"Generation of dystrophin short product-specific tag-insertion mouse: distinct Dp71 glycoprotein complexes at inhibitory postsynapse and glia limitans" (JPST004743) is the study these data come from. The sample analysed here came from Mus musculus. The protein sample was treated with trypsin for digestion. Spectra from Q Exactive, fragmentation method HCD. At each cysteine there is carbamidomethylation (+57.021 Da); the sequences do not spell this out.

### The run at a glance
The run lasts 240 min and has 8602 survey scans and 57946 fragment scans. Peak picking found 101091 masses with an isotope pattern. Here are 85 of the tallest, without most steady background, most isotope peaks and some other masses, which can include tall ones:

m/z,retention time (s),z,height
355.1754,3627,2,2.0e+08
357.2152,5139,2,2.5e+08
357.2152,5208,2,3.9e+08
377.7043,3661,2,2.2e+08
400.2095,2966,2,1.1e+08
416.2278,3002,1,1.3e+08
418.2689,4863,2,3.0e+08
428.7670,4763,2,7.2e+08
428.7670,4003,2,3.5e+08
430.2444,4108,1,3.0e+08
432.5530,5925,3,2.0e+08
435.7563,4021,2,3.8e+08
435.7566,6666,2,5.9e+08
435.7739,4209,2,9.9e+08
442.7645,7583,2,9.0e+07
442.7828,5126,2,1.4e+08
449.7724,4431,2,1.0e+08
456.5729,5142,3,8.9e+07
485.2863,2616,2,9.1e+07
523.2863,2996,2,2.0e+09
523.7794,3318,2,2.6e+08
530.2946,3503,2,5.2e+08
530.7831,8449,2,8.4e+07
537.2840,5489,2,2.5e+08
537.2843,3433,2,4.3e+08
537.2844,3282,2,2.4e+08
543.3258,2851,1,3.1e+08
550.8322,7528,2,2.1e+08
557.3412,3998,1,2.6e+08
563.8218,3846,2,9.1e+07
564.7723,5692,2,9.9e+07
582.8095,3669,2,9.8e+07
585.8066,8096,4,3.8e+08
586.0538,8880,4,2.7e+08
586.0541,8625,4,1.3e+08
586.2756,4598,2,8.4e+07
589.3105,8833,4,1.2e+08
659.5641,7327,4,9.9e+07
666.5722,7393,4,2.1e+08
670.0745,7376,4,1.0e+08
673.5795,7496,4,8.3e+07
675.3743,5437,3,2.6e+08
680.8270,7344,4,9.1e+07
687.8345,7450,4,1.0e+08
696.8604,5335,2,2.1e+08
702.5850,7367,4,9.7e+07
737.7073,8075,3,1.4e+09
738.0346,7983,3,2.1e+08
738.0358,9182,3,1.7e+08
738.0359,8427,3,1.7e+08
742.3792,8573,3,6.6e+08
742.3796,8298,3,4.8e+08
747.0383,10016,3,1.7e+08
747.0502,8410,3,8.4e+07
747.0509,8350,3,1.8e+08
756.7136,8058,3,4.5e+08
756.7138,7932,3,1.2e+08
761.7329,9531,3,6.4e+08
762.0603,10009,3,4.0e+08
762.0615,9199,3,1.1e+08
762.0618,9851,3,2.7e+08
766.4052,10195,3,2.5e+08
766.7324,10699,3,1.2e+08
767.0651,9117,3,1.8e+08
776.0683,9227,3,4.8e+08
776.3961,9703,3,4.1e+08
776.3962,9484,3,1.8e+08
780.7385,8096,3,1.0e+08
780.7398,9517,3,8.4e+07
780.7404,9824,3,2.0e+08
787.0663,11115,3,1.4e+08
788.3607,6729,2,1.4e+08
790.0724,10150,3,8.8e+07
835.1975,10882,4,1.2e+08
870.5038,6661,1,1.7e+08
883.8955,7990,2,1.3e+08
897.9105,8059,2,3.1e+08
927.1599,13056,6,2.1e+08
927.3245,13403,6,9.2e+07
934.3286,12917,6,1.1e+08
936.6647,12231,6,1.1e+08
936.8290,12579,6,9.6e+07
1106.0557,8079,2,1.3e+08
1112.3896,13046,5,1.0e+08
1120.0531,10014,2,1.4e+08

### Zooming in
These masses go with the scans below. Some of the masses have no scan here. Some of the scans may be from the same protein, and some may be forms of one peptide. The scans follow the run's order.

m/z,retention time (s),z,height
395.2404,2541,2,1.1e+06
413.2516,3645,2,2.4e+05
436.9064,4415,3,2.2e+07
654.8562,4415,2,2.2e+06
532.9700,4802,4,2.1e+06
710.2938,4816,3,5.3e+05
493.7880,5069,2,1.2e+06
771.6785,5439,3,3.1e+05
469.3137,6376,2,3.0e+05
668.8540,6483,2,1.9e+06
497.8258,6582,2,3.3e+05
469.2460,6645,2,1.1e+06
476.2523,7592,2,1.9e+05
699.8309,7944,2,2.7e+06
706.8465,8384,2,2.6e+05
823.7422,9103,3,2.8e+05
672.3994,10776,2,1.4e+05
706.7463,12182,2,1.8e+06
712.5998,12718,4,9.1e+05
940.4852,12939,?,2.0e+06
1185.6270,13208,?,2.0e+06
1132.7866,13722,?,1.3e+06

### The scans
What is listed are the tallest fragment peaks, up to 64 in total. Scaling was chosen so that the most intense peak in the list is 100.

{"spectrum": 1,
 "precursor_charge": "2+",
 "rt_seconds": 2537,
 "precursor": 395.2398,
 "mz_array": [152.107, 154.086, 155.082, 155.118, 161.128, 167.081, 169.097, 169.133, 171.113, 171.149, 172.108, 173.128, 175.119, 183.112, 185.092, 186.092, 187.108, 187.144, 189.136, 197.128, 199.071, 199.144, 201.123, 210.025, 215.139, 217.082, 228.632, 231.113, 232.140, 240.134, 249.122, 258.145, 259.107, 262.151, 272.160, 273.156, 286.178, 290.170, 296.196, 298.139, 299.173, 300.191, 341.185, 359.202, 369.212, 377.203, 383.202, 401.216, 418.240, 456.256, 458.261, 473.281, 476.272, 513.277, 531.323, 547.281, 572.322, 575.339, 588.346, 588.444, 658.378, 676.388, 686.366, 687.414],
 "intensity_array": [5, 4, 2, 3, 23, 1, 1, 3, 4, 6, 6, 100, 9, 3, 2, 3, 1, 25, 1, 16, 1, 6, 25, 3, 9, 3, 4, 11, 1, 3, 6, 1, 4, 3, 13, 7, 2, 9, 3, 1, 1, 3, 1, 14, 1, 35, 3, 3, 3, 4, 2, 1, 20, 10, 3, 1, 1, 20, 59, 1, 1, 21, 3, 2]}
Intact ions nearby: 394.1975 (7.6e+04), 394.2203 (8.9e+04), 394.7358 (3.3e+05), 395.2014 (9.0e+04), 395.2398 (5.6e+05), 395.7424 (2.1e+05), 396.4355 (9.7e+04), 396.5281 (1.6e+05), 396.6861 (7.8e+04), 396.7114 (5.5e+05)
Labelled peaks: 161.128 (y_1 +K[Methyl]), 290.170 (y_2 +E), 377.203 (y_3 +S), 476.272 (y_4 +V), 575.339 (y_5 +V), 676.388 (y_6 +T), 215.139 (b_2 +IT), 272.160 (y_2-H2O), 458.261 (y_4-H2O), 658.378 (y_6-H2O), 197.128 (b_2-H2O), 296.196 (b_3-H2O), 187.144 (a_2), 286.178 (int(VVS)), 300.191 (int(TVV))
Sequences that fit: {"ITVVSEK[Methyl]": 0.55, "ITVVSE[Methyl]K": 0.35}
Too few site-determining ions to place the modification firmly.
From: Ribosomal protein eL22-like 1 (Rpl22l1, Q9D7S7)

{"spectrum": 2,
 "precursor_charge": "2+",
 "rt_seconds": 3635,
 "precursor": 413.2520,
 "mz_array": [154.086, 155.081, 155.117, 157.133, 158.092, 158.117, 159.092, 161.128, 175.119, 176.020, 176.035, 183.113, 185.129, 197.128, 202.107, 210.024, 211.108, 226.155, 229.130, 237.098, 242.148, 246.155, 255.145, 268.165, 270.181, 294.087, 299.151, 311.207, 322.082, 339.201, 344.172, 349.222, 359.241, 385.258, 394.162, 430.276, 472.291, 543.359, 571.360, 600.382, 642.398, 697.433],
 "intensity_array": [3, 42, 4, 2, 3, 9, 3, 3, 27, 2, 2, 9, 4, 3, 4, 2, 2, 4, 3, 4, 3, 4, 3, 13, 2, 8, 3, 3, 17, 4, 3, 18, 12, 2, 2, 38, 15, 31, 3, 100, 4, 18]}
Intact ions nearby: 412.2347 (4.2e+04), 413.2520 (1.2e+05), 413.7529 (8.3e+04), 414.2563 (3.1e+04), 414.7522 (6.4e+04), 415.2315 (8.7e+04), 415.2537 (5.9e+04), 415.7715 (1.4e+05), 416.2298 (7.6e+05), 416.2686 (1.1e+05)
Labelled peaks: 175.119 (y_1 +R), 246.155 (y_2 +A), 359.241 (y_3 +L), 430.276 (y_4 +A), 543.359 (y_5 +L), 600.382 (y_6 +G), 697.433 (y_7 +P), 349.222 (y_7 2+), 158.092 (y_1-NH3), 229.130 (y_2-NH3), 155.081 (int(PG)), 157.133 (int(LA-CO)), 185.129 (int(LA)), 242.148 (int(GLA)), 268.165 (int(PGL)), 339.201 (int(APGL))
Sequences that fit: {"GAPGLALAR": 0.99}
From: MAP/microtubule affinity-regulating kinase 4 (Mark4, Q8CIP4)

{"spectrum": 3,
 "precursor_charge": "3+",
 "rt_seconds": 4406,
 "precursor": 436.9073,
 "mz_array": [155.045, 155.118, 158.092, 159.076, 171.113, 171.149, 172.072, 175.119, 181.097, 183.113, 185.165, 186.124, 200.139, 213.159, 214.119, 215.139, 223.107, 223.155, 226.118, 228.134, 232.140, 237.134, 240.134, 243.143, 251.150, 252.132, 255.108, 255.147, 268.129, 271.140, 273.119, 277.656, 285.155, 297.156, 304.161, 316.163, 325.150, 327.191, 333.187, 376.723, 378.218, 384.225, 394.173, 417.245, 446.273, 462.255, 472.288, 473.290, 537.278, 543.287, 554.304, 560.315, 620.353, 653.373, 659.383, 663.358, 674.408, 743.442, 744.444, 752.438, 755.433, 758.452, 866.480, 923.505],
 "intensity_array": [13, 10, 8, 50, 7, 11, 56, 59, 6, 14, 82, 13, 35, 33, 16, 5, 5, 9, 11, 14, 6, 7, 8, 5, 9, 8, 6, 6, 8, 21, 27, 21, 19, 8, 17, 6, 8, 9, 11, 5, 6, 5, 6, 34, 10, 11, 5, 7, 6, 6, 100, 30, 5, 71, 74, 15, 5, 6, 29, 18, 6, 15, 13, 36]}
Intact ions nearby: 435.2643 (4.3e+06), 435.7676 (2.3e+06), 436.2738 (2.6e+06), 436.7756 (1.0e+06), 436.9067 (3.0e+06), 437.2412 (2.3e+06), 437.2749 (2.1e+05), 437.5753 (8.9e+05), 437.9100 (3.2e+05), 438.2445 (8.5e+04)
Labelled peaks: 175.119 (y_1 +R), 304.161 (y_2 +E), 417.245 (y_3 +I), 554.304 (y_4 +H), 277.656 (y_4 2+), 653.373 (y_5 +V), 327.191 (y_5 2+), 752.438 (y_6 +V), 376.723 (y_6 2+), 866.480 (y_7 +N), 923.505 (y_8 +G), 462.255 (y_8 2+), 159.076 (b_2 +TG), 273.119 (b_3 +N), 158.092 (y_1-NH3), 537.278 (y_4-NH3), 255.108 (b_3-H2O), 171.113 (int(LG)), 172.072 (int(GN)), 186.124 (int(NV-CO)), 200.139 (int(NL-CO)), 214.119 (int(NV)), 223.155 (int(HI-CO)), 228.134 (int(NL)), 237.134 (int(VH)), 251.150 (int(HI)), 271.140 (int(GNV)), 285.155 (int(GNL)), 384.225 (int(LGNV))
Sequences that fit: {"TGNLGNVVHIER": 0.99}
From: Ribosomal protein eL22-like 1 (Rpl22l1, Q9D7S7)

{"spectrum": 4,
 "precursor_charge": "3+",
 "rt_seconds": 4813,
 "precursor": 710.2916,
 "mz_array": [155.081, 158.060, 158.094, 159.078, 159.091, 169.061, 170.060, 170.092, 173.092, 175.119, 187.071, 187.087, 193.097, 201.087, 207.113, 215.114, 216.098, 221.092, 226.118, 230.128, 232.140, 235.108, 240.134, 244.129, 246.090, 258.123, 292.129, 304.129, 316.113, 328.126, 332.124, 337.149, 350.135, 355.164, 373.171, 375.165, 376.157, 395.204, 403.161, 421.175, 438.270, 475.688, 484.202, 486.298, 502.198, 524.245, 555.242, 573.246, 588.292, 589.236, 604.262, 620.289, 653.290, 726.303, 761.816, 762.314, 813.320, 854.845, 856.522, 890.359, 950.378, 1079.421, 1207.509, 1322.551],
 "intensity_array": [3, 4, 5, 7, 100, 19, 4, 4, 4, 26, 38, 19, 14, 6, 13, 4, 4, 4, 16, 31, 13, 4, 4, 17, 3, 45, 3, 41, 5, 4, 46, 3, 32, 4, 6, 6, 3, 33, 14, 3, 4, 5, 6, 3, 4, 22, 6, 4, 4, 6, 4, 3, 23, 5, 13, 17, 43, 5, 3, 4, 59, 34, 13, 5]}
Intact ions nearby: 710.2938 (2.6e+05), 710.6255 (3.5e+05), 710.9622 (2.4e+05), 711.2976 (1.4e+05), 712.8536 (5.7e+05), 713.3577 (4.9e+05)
Labelled peaks: 175.119 (y_1 +R), 232.140 (y_2 +G), 395.204 (y_3 +Y), 524.245 (y_4 +E), 653.290 (y_5 +E), 813.320 (y_6 +C), 950.378 (y_7 +H), 475.688 (y_7 2+), 1079.421 (y_8 +E), 1207.509 (y_9 +K), 604.262 (y_9 2+), 1322.551 (y_10 +D), 726.303 (y_11 2+ +E), 761.816 (y_12 2+ +A), 854.845 (y_13 2+ +W), 187.071 (b_2 +EG), 350.135 (b_3 +Y), 421.175 (b_4 +A), 158.094 (y_1-NH3), 215.114 (y_2-NH3), 169.061 (b_2-H2O), 332.124 (b_3-H2O), 403.161 (b_4-H2O), 589.236 (b_5-H2O), 159.078 (a_2), 173.092 (int(AE-CO)), 193.097 (int(GY-CO)), 201.087 (int(AE)), 207.113 (int(YA-CO)), 221.092 (int(GY)), 230.128 (int(AW-CO)), 235.108 (int(YA)), 244.129 (int(DK)), 258.123 (int(AW)), 292.129 (int(GYA)), 316.113 (int(AED)), 355.164 (int(EDK-H2O)), 373.171 (int(EDK)), 159.091 (imm W), 762.314 (y_12 2+ 13C)
Sequences that fit: {"EGYAWAEDKEHCEEYGR": 0.99}
From: RNA-splicing ligase RtcB homolog (Rtcb, Q99LF4)

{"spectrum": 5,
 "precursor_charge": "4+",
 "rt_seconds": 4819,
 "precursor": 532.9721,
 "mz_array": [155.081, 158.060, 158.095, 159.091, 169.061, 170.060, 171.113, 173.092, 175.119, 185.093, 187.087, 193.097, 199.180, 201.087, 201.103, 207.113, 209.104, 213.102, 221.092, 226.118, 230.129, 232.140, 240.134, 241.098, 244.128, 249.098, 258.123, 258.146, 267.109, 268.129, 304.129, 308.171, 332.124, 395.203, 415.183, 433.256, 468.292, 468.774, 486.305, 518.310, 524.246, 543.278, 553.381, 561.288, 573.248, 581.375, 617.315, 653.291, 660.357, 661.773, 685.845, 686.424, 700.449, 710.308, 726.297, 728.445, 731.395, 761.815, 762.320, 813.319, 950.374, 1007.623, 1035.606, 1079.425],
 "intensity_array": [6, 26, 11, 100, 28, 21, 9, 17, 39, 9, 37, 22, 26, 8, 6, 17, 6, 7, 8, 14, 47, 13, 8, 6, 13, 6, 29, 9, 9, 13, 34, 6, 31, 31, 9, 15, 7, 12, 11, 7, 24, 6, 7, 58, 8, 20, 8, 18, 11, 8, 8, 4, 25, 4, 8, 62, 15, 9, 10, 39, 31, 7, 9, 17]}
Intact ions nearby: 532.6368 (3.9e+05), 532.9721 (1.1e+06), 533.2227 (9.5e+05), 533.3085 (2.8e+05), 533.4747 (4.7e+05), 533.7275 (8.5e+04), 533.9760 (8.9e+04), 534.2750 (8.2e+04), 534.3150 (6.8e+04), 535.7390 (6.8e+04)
The same neutral mass as scan 4, in a different charge state and at about the same time. Recurring here: scan 4's y_3, y_4, y_5, y_6, y_7, y_8, y_11 2+ and y_12 2+.
Labelled peaks: 175.119 (y_1 +R), 232.140 (y_2 +G), 395.203 (y_3 +Y), 524.246 (y_4 +E), 653.291 (y_5 +E), 813.319 (y_6 +C), 950.374 (y_7 +H), 1079.425 (y_8 +E), 661.773 (y_10 2+ +DK), 726.297 (y_11 2+ +E), 761.815 (y_12 2+ +A), 158.095 (y_1-NH3), 169.061 (b_2-H2O), 332.124 (b_3-H2O), 159.091 (imm W), 762.320 (y_12 2+ 13C)
Sequences that fit: {"EGYAWAEDKEHCEEYGR": 0.99}
From: RNA-splicing ligase RtcB homolog (Rtcb, Q99LF4)
Probable co-eluting peptide: RPLTLFHAVPSTEK (3+), giving 468.292 (b_4), 561.288 (y_5), 581.375 (b_5), 660.357 (y_6), 728.445 (b_6), 731.395 (y_7), 1035.606 (b_9)

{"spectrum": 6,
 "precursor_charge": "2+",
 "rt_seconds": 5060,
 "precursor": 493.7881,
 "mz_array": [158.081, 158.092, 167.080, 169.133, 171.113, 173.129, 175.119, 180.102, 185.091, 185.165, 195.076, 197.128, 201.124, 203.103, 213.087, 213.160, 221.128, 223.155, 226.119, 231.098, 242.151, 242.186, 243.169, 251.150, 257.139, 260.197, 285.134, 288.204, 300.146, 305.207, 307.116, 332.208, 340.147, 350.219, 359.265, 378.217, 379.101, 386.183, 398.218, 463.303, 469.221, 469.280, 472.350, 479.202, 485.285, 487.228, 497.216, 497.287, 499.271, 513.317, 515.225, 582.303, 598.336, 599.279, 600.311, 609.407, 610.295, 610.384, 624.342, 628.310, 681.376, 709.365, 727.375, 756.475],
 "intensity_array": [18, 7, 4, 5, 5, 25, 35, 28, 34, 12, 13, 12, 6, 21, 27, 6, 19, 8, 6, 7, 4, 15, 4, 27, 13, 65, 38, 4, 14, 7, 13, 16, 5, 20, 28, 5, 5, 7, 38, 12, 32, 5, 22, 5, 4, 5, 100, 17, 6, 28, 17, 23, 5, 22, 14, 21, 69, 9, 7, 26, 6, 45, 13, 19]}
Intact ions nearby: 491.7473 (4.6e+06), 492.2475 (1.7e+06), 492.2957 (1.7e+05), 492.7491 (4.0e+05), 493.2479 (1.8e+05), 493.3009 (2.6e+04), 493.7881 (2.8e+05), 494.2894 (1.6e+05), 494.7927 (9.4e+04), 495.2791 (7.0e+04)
Labelled peaks: 260.197 (y_2 +LK), 359.265 (y_3 +V), 472.350 (y_4 +L), 609.407 (y_5 +H), 305.207 (y_5 2+), 756.475 (y_6 +F), 231.098 (b_2 +ET), 515.225 (b_4 +FH), 628.310 (b_5 +L), 727.375 (b_6 +V), 242.186 (y_2-H2O), 243.169 (y_2-NH3), 213.087 (b_2-H2O), 497.216 (b_4-H2O), 610.295 (b_5-H2O), 709.365 (b_6-H2O), 203.103 (a_2), 487.228 (a_4), 600.311 (a_5), 185.165 (int(LV-CO)), 213.160 (int(LV)), 223.155 (int(HL-CO)), 251.150 (int(HL)), 257.139 (int(FH-CO)), 285.134 (int(FH)), 350.219 (int(HLV)), 386.183 (int(TFH)), 398.218 (int(FHL)), 463.303 (int(HLVL)), 497.287 (int(FHLV))
Sequences that fit: {"ETFHLVLK": 0.99}
From: AP-3 complex subunit sigma-2 (Ap3s2, Q8BSZ2)

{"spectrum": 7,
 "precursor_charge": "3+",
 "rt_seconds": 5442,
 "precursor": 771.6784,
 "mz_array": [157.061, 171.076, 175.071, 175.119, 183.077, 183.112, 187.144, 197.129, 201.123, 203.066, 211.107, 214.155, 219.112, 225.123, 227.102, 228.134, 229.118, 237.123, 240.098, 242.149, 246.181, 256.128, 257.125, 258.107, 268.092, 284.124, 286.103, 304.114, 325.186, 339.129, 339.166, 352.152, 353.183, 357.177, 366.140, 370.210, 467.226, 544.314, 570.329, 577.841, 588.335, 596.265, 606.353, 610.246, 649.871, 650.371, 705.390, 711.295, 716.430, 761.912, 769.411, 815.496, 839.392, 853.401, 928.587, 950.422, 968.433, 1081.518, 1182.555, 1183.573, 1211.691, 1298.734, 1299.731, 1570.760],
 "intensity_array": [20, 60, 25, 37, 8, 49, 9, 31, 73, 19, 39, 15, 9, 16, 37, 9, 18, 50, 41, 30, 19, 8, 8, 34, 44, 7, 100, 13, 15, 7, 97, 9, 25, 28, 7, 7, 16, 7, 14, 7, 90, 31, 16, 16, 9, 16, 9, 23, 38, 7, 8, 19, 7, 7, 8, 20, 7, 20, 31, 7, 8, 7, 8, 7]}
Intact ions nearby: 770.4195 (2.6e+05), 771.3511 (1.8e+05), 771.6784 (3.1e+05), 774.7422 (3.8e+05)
Labelled peaks: nothing assigned
Sequences that fit: unassigned

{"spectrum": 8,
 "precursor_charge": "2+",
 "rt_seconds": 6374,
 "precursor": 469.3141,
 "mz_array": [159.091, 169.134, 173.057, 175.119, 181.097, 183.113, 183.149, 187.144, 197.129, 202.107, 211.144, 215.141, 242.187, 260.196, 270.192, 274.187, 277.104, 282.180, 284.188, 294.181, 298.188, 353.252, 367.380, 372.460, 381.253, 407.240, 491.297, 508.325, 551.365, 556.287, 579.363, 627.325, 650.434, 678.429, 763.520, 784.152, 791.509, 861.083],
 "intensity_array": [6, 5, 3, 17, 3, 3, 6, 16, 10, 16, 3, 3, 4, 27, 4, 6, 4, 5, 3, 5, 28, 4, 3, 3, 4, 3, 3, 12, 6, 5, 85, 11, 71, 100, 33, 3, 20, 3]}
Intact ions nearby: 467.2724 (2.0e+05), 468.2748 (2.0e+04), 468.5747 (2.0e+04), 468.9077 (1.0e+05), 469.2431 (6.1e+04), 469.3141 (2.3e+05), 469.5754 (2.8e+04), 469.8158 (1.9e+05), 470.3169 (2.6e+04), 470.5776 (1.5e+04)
Labelled peaks: 260.196 (y_2 +IK), 298.188 (b_2 +[Formyl]-LR), 508.325 (b_4 +PI), 579.363 (b_5 +A), 678.429 (b_6 +V), 791.509 (b_7 +I), 242.187 (y_2-H2O), 491.297 (b_4-NH3), 270.192 (a_2), 551.365 (a_5), 650.434 (a_6), 763.520 (a_7), 183.149 (int(PI-CO)), 211.144 (int(PI)), 282.180 (int(PIA))
Sequences that fit: {"[Formyl]-LRPIAVIK": 0.80}
From: RNA-splicing ligase RtcB homolog (Rtcb, Q99LF4), if the peptide is right

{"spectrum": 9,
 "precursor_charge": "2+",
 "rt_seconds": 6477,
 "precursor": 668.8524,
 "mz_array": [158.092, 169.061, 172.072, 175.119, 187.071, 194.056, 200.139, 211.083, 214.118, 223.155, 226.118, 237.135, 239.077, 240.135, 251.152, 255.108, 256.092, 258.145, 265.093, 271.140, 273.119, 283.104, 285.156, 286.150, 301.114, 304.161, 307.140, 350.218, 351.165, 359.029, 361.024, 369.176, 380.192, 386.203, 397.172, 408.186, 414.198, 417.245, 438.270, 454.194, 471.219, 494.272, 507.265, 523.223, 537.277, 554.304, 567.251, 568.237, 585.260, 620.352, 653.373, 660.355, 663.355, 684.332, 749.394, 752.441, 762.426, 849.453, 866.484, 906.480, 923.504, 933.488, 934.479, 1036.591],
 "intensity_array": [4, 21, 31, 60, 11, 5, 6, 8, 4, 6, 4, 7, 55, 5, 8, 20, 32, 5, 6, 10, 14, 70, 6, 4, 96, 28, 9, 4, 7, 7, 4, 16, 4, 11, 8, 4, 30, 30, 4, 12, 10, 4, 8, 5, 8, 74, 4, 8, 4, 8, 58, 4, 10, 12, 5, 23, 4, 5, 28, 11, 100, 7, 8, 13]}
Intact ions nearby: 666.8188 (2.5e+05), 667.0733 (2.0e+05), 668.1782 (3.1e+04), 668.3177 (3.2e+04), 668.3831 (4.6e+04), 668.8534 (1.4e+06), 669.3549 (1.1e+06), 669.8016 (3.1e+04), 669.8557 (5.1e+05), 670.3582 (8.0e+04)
Against scan 3, this peptide measures about 27.99 Da heavier. Shared peaks include that scan's y_1, y_2, y_3, y_4, y_5, y_6, y_7 and y_8. Shifted by that mass: that scan's b_2 to 187.071, b_3 to 301.114.
Labelled peaks: 175.119 (y_1 +R), 304.161 (y_2 +E), 417.245 (y_3 +I), 554.304 (y_4 +H), 653.373 (y_5 +V), 752.441 (y_6 +V), 866.484 (y_7 +N), 923.504 (y_8 +G), 1036.591 (y_9 +L), 187.071 (b_2 +[Formyl]-TG), 301.114 (b_3 +N), 414.198 (b_4 +L), 471.219 (b_5 +G), 585.260 (b_6 +N), 684.332 (b_7 +V), 158.092 (y_1-NH3), 286.150 (y_2-H2O), 537.277 (y_4-NH3), 849.453 (y_7-NH3), 906.480 (y_8-NH3), 169.061 (b_2-H2O), 283.104 (b_3-H2O), 397.172 (b_4-NH3), 454.194 (b_5-NH3), 567.251 (b_6-H2O), 568.237 (b_6-NH3), 273.119 (a_3), 386.203 (a_4), 172.072 (int(GN)), 214.118 (int(NV)), 223.155 (int(HI-CO)), 237.135 (int(VH)), 251.152 (int(HI)), 271.140 (int(GNV)), 285.156 (int(GNL)), 350.218 (int(VHI)), 380.192 (int(HIE))
Sequences that fit: {"[Formyl]-TGNLGNVVHIER": 0.90}
From: Ribosomal protein eL22-like 1 (Rpl22l1, Q9D7S7)

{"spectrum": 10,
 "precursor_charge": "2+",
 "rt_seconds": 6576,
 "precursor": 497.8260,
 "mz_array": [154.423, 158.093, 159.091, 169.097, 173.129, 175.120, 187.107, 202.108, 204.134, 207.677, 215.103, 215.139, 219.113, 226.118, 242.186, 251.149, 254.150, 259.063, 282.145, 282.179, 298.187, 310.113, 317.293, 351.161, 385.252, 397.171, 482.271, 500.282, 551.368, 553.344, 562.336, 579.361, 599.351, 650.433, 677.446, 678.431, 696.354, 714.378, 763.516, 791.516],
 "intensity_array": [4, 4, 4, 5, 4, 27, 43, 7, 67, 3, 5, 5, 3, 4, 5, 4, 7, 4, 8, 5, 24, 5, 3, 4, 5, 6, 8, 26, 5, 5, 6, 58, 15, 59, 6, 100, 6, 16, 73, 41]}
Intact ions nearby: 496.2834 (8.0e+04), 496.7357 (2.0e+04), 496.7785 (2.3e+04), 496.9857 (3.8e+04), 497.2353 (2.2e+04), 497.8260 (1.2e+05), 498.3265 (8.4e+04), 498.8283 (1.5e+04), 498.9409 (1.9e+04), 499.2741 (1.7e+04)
Labelled peaks: 204.134 (y_2 +KG), 298.187 (b_2 +[Formyl]-LR), 579.361 (b_5 +PIA), 678.431 (b_6 +V), 791.516 (b_7 +I), 187.107 (y_2-NH3), 562.336 (b_5-NH3), 551.368 (a_5), 650.433 (a_6), 763.516 (a_7), 242.186 (int(IK)), 282.179 (int(PIA))
Sequences that fit: {"[Formyl]-LRPIAVIKG": 0.70}
From: RNA-splicing ligase RtcB homolog (Rtcb, Q99LF4), if the peptide is right

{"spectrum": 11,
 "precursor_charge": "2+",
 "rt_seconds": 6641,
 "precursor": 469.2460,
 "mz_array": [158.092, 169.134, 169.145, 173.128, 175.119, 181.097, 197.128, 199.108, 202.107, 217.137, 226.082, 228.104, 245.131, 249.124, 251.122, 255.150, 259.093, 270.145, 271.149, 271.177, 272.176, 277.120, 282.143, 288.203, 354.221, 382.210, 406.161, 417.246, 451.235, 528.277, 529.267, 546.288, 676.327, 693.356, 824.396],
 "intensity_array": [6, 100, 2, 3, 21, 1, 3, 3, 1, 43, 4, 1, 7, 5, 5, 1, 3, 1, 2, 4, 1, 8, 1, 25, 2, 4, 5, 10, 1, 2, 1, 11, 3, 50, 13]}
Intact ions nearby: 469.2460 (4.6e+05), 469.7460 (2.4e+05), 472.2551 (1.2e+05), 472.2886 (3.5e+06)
Labelled peaks: 175.119 (y_1 +R), 288.203 (y_2 +L), 417.246 (y_3 +E), 546.288 (y_4 +E), 693.356 (y_5 +F), 824.396 (y_6 +M), 245.131 (b_2 +LM), 158.092 (y_1-NH3), 271.177 (y_2-NH3), 528.277 (y_4-H2O), 676.327 (y_5-NH3), 217.137 (a_2), 249.124 (int(FE-CO)), 259.093 (int(EE)), 277.120 (int(FE)), 406.161 (int(FEE))
Sequences that fit: {"LMFEELR": 0.99}
From: RNA-splicing ligase RtcB homolog (Rtcb, Q99LF4)

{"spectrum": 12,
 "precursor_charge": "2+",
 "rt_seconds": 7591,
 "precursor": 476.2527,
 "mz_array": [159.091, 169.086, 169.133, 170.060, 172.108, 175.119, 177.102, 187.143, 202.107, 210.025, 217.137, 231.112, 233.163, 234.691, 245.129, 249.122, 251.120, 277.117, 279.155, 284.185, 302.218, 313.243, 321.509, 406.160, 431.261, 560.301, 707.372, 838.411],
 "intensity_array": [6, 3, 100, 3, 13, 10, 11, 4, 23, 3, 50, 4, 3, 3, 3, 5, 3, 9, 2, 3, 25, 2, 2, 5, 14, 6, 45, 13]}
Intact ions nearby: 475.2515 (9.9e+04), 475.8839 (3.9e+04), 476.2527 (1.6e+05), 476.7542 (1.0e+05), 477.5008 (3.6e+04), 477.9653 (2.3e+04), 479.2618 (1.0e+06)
Labelled peaks: 175.119 (y_1 +R), 431.261 (y_3 +E[Methyl]L), 560.301 (y_4 +E), 707.372 (y_5 +F), 838.411 (y_6 +M), 245.129 (b_2 +LM), 217.137 (a_2)
Sequences that fit: {"LMFEE[Methyl]LR": 0.40, "LMFEELR[Methyl]": 0.40}
Too few site-determining ions to place the modification firmly.
From: RNA-splicing ligase RtcB homolog (Rtcb, Q99LF4), if the peptide is right

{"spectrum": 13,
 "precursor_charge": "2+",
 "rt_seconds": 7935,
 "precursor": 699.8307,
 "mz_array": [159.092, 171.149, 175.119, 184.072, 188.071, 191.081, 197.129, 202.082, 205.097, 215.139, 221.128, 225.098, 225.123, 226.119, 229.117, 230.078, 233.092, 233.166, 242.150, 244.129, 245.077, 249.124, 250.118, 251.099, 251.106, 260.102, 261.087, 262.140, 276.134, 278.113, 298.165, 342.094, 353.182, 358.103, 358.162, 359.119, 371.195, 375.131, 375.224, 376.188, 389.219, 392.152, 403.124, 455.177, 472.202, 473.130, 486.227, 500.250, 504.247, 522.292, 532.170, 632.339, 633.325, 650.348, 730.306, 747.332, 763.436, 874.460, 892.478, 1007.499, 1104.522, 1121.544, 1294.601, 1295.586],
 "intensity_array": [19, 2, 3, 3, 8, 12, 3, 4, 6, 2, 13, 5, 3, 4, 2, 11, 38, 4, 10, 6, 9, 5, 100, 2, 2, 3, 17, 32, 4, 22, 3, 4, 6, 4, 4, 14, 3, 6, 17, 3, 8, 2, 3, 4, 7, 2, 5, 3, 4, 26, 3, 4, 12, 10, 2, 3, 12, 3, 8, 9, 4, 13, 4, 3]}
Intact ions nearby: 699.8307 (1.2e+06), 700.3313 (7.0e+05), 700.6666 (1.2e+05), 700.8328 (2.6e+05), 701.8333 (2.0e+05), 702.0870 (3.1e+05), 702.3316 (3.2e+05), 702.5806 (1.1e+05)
Labelled peaks: 262.140 (y_2 +DK), 375.224 (y_3 +L), 522.292 (y_4 +F), 650.348 (y_5 +Q), 763.436 (y_6 +L), 892.478 (y_7 +E), 1007.499 (y_8 +D), 1121.544 (y_9 +N), 278.113 (b_2 +NY), 392.152 (b_3 +N), 244.129 (y_2-H2O), 632.339 (y_5-H2O), 633.325 (y_5-NH3), 874.460 (y_7-H2O), 1104.522 (y_9-NH3), 260.102 (b_2-H2O), 261.087 (b_2-NH3), 375.131 (b_3-NH3), 250.118 (a_2), 202.082 (int(ND-CO)), 229.117 (int(LD)), 230.078 (int(ND)), 242.150 (int(LQ)), 245.077 (int(DE)), 276.134 (int(QF)), 353.182 (int(ELQ-H2O)), 358.162 (int(DEL)), 359.119 (int(NDE)), 371.195 (int(ELQ)), 376.188 (int(FLD)), 389.219 (int(LQF)), 472.202 (int(NDEL)), 504.247 (int(QFLD))
Sequences that fit: {"NYNDELQFLDK": 0.99}
From: RNA-splicing ligase RtcB homolog (Rtcb, Q99LF4)

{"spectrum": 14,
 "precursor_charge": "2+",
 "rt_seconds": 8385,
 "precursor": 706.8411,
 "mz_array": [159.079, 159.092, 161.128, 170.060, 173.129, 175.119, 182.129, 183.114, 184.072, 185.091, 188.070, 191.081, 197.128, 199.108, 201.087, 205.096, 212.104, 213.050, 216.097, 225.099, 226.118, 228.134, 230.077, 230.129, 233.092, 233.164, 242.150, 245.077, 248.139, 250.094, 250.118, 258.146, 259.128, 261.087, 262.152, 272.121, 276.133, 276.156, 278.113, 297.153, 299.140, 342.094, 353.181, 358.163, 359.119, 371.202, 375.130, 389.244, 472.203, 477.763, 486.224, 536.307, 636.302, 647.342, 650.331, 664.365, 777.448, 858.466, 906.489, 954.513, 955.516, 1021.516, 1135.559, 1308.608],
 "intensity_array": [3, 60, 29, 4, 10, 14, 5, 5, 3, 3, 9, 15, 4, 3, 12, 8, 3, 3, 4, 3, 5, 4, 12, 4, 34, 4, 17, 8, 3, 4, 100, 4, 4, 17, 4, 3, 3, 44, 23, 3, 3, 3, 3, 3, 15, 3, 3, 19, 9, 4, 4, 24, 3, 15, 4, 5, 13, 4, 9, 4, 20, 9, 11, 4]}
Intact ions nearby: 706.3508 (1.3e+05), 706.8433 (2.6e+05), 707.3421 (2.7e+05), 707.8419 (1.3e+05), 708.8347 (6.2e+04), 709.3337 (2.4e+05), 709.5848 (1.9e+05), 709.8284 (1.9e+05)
Labelled peaks: nothing assigned
Sequences that fit: not identified

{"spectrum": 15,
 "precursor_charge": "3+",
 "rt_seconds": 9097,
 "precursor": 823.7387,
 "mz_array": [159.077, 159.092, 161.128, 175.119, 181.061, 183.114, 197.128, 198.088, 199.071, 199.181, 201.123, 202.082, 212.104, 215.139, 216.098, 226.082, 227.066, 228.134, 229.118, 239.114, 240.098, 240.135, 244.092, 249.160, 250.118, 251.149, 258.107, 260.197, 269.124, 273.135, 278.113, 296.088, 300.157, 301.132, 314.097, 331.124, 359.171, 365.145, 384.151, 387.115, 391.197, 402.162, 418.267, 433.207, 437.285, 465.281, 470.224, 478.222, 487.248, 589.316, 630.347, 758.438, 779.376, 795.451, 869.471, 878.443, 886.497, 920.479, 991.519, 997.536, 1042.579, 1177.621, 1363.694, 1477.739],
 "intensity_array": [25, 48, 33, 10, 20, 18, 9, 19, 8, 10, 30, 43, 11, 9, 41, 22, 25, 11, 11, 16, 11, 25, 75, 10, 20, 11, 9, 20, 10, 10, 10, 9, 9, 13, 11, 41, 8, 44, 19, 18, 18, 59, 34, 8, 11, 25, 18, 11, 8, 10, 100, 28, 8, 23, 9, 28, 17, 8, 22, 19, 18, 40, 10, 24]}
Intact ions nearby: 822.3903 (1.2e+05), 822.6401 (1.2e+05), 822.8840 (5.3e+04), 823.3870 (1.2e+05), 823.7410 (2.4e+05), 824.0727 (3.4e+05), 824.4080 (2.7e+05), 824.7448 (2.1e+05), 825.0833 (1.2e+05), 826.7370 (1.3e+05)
Labelled peaks: nothing assigned
Sequences that fit: no confident match

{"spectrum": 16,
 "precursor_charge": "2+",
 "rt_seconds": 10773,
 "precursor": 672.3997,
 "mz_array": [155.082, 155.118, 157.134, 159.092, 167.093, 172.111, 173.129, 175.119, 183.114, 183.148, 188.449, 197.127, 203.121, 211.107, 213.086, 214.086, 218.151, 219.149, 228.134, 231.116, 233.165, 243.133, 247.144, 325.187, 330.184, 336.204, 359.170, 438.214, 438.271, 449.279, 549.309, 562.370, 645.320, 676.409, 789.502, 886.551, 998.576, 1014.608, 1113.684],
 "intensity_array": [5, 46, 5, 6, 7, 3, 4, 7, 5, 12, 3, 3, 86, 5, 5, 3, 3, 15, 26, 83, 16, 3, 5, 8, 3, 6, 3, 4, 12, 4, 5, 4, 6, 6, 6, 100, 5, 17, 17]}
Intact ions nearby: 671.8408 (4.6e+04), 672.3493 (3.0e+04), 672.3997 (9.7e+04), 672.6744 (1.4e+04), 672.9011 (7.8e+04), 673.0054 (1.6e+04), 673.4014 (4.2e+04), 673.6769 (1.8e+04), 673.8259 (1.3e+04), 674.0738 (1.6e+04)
Labelled peaks: 336.204 (y_2 +FR[Methyl]), 449.279 (y_3 +I), 562.370 (y_4 +L), 676.409 (y_5 +N), 789.502 (y_6 +I), 886.551 (y_7 +P), 1014.608 (y_8 +Q), 1113.684 (y_9 +V), 231.116 (b_2 +VM), 330.184 (b_3 +V), 172.111 (y_1-NH3), 203.121 (a_2), 228.134 (int(VQ)), 325.187 (int(VQP)), 438.271 (int(VQPI))
Sequences that fit: {"VMVQPINLIFR[Methyl]": 0.70}
From: Small nuclear ribonucleoprotein E (Snrpe, P62305), if the peptide is right

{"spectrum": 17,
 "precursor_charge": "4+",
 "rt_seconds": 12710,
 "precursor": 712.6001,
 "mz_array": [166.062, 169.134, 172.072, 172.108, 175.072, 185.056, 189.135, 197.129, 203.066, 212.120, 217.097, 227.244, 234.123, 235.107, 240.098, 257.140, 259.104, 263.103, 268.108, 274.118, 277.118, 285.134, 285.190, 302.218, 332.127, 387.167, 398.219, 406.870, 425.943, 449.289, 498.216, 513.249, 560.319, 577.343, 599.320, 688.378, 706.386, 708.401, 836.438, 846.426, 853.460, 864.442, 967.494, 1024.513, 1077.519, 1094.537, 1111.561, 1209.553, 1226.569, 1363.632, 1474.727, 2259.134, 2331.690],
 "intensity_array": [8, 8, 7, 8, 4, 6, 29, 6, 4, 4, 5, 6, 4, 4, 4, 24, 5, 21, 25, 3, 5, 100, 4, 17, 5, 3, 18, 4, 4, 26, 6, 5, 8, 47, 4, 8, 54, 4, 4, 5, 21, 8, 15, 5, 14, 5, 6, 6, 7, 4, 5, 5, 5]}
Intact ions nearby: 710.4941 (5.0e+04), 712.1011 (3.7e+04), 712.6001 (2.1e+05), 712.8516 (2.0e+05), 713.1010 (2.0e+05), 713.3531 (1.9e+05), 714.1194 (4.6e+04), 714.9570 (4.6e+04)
Labelled peaks: 189.135 (y_1 +R[Methyl]), 302.218 (y_2 +L), 449.289 (y_3 +F), 577.343 (y_4 +Q), 706.386 (y_5 +E), 853.460 (y_6 +F), 967.494 (y_7 +N), 1024.513 (y_8 +G), 1111.561 (y_9 +S), 1226.569 (y_10 +D), 285.134 (b_2 +FH), 398.219 (b_3 +L), 513.249 (b_4 +D), 864.442 (b_7 +LTH), 1474.727 (b_13), 172.108 (y_1-NH3), 285.190 (y_2-NH3), 560.319 (y_4-NH3), 688.378 (y_5-H2O), 836.438 (y_6-NH3), 1094.537 (y_9-NH3), 1209.553 (y_10-NH3), 846.426 (b_7-H2O), 257.140 (a_2), 169.134 (int(PV-CO)), 172.072 (int(GN)), 175.072 (int(DS-CO)), 185.056 (int(DS-H2O)), 197.129 (int(PV)), 203.066 (int(DS)), 235.107 (int(FD-CO)), 259.104 (int(SGN)), 263.103 (int(FD)), 277.118 (int(FE)), 498.216 (int(PVEDG))
Sequences that fit: {"FHLDLTHPVEDGIFDSGNFEQFLR[Methyl]": 0.90}
From: Ribosomal protein eL22-like 1 (Rpl22l1, Q9D7S7)

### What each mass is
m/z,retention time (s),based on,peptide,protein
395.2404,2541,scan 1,ITVVSEK[Methyl] (site uncertain),Rpl22l1
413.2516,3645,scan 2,GAPGLALAR,Mark4
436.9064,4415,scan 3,TGNLGNVVHIER,Rpl22l1
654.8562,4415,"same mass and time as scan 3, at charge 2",TGNLGNVVHIER,Rpl22l1
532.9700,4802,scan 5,EGYAWAEDKEHCEEYGR,Rtcb
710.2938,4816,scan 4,EGYAWAEDKEHCEEYGR,Rtcb
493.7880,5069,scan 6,ETFHLVLK,Ap3s2
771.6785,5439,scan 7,unknown,-
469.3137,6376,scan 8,[Formyl]-LRPIAVIK (uncertain),"Rtcb, if the peptide is right"
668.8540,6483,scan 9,[Formyl]-TGNLGNVVHIER,Rpl22l1
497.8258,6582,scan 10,[Formyl]-LRPIAVIKG (uncertain),"Rtcb, if the peptide is right"
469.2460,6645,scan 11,LMFEELR,Rtcb
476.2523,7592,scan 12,LMFEE[Methyl]LR (only a guess),"Rtcb, if the peptide is right"
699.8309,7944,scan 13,NYNDELQFLDK,Rtcb
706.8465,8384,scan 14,unknown,-
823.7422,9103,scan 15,unknown,-
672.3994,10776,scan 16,VMVQPINLIFR[Methyl] (uncertain),"Snrpe, if the peptide is right"
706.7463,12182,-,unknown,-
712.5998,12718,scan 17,FHLDLTHPVEDGIFDSGNFEQFLR[Methyl],Rpl22l1
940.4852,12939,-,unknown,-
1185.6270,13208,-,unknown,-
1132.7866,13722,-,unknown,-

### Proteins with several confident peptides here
- Scans 1, 3, 9 and 17: 3 peptides of Ribosomal protein eL22-like 1 (Rpl22l1, Q9D7S7). These scans cover residues 16-39, 48-59 and 64-70 of its 122 residues.
- Scans 4, 5, 11 and 13: 3 peptides of RNA-splicing ligase RtcB homolog (Rtcb, Q99LF4). These scans cover residues 4-14, 45-51 and 182-198 of its 505 residues. Scans 8, 10 and 12 may belong here too.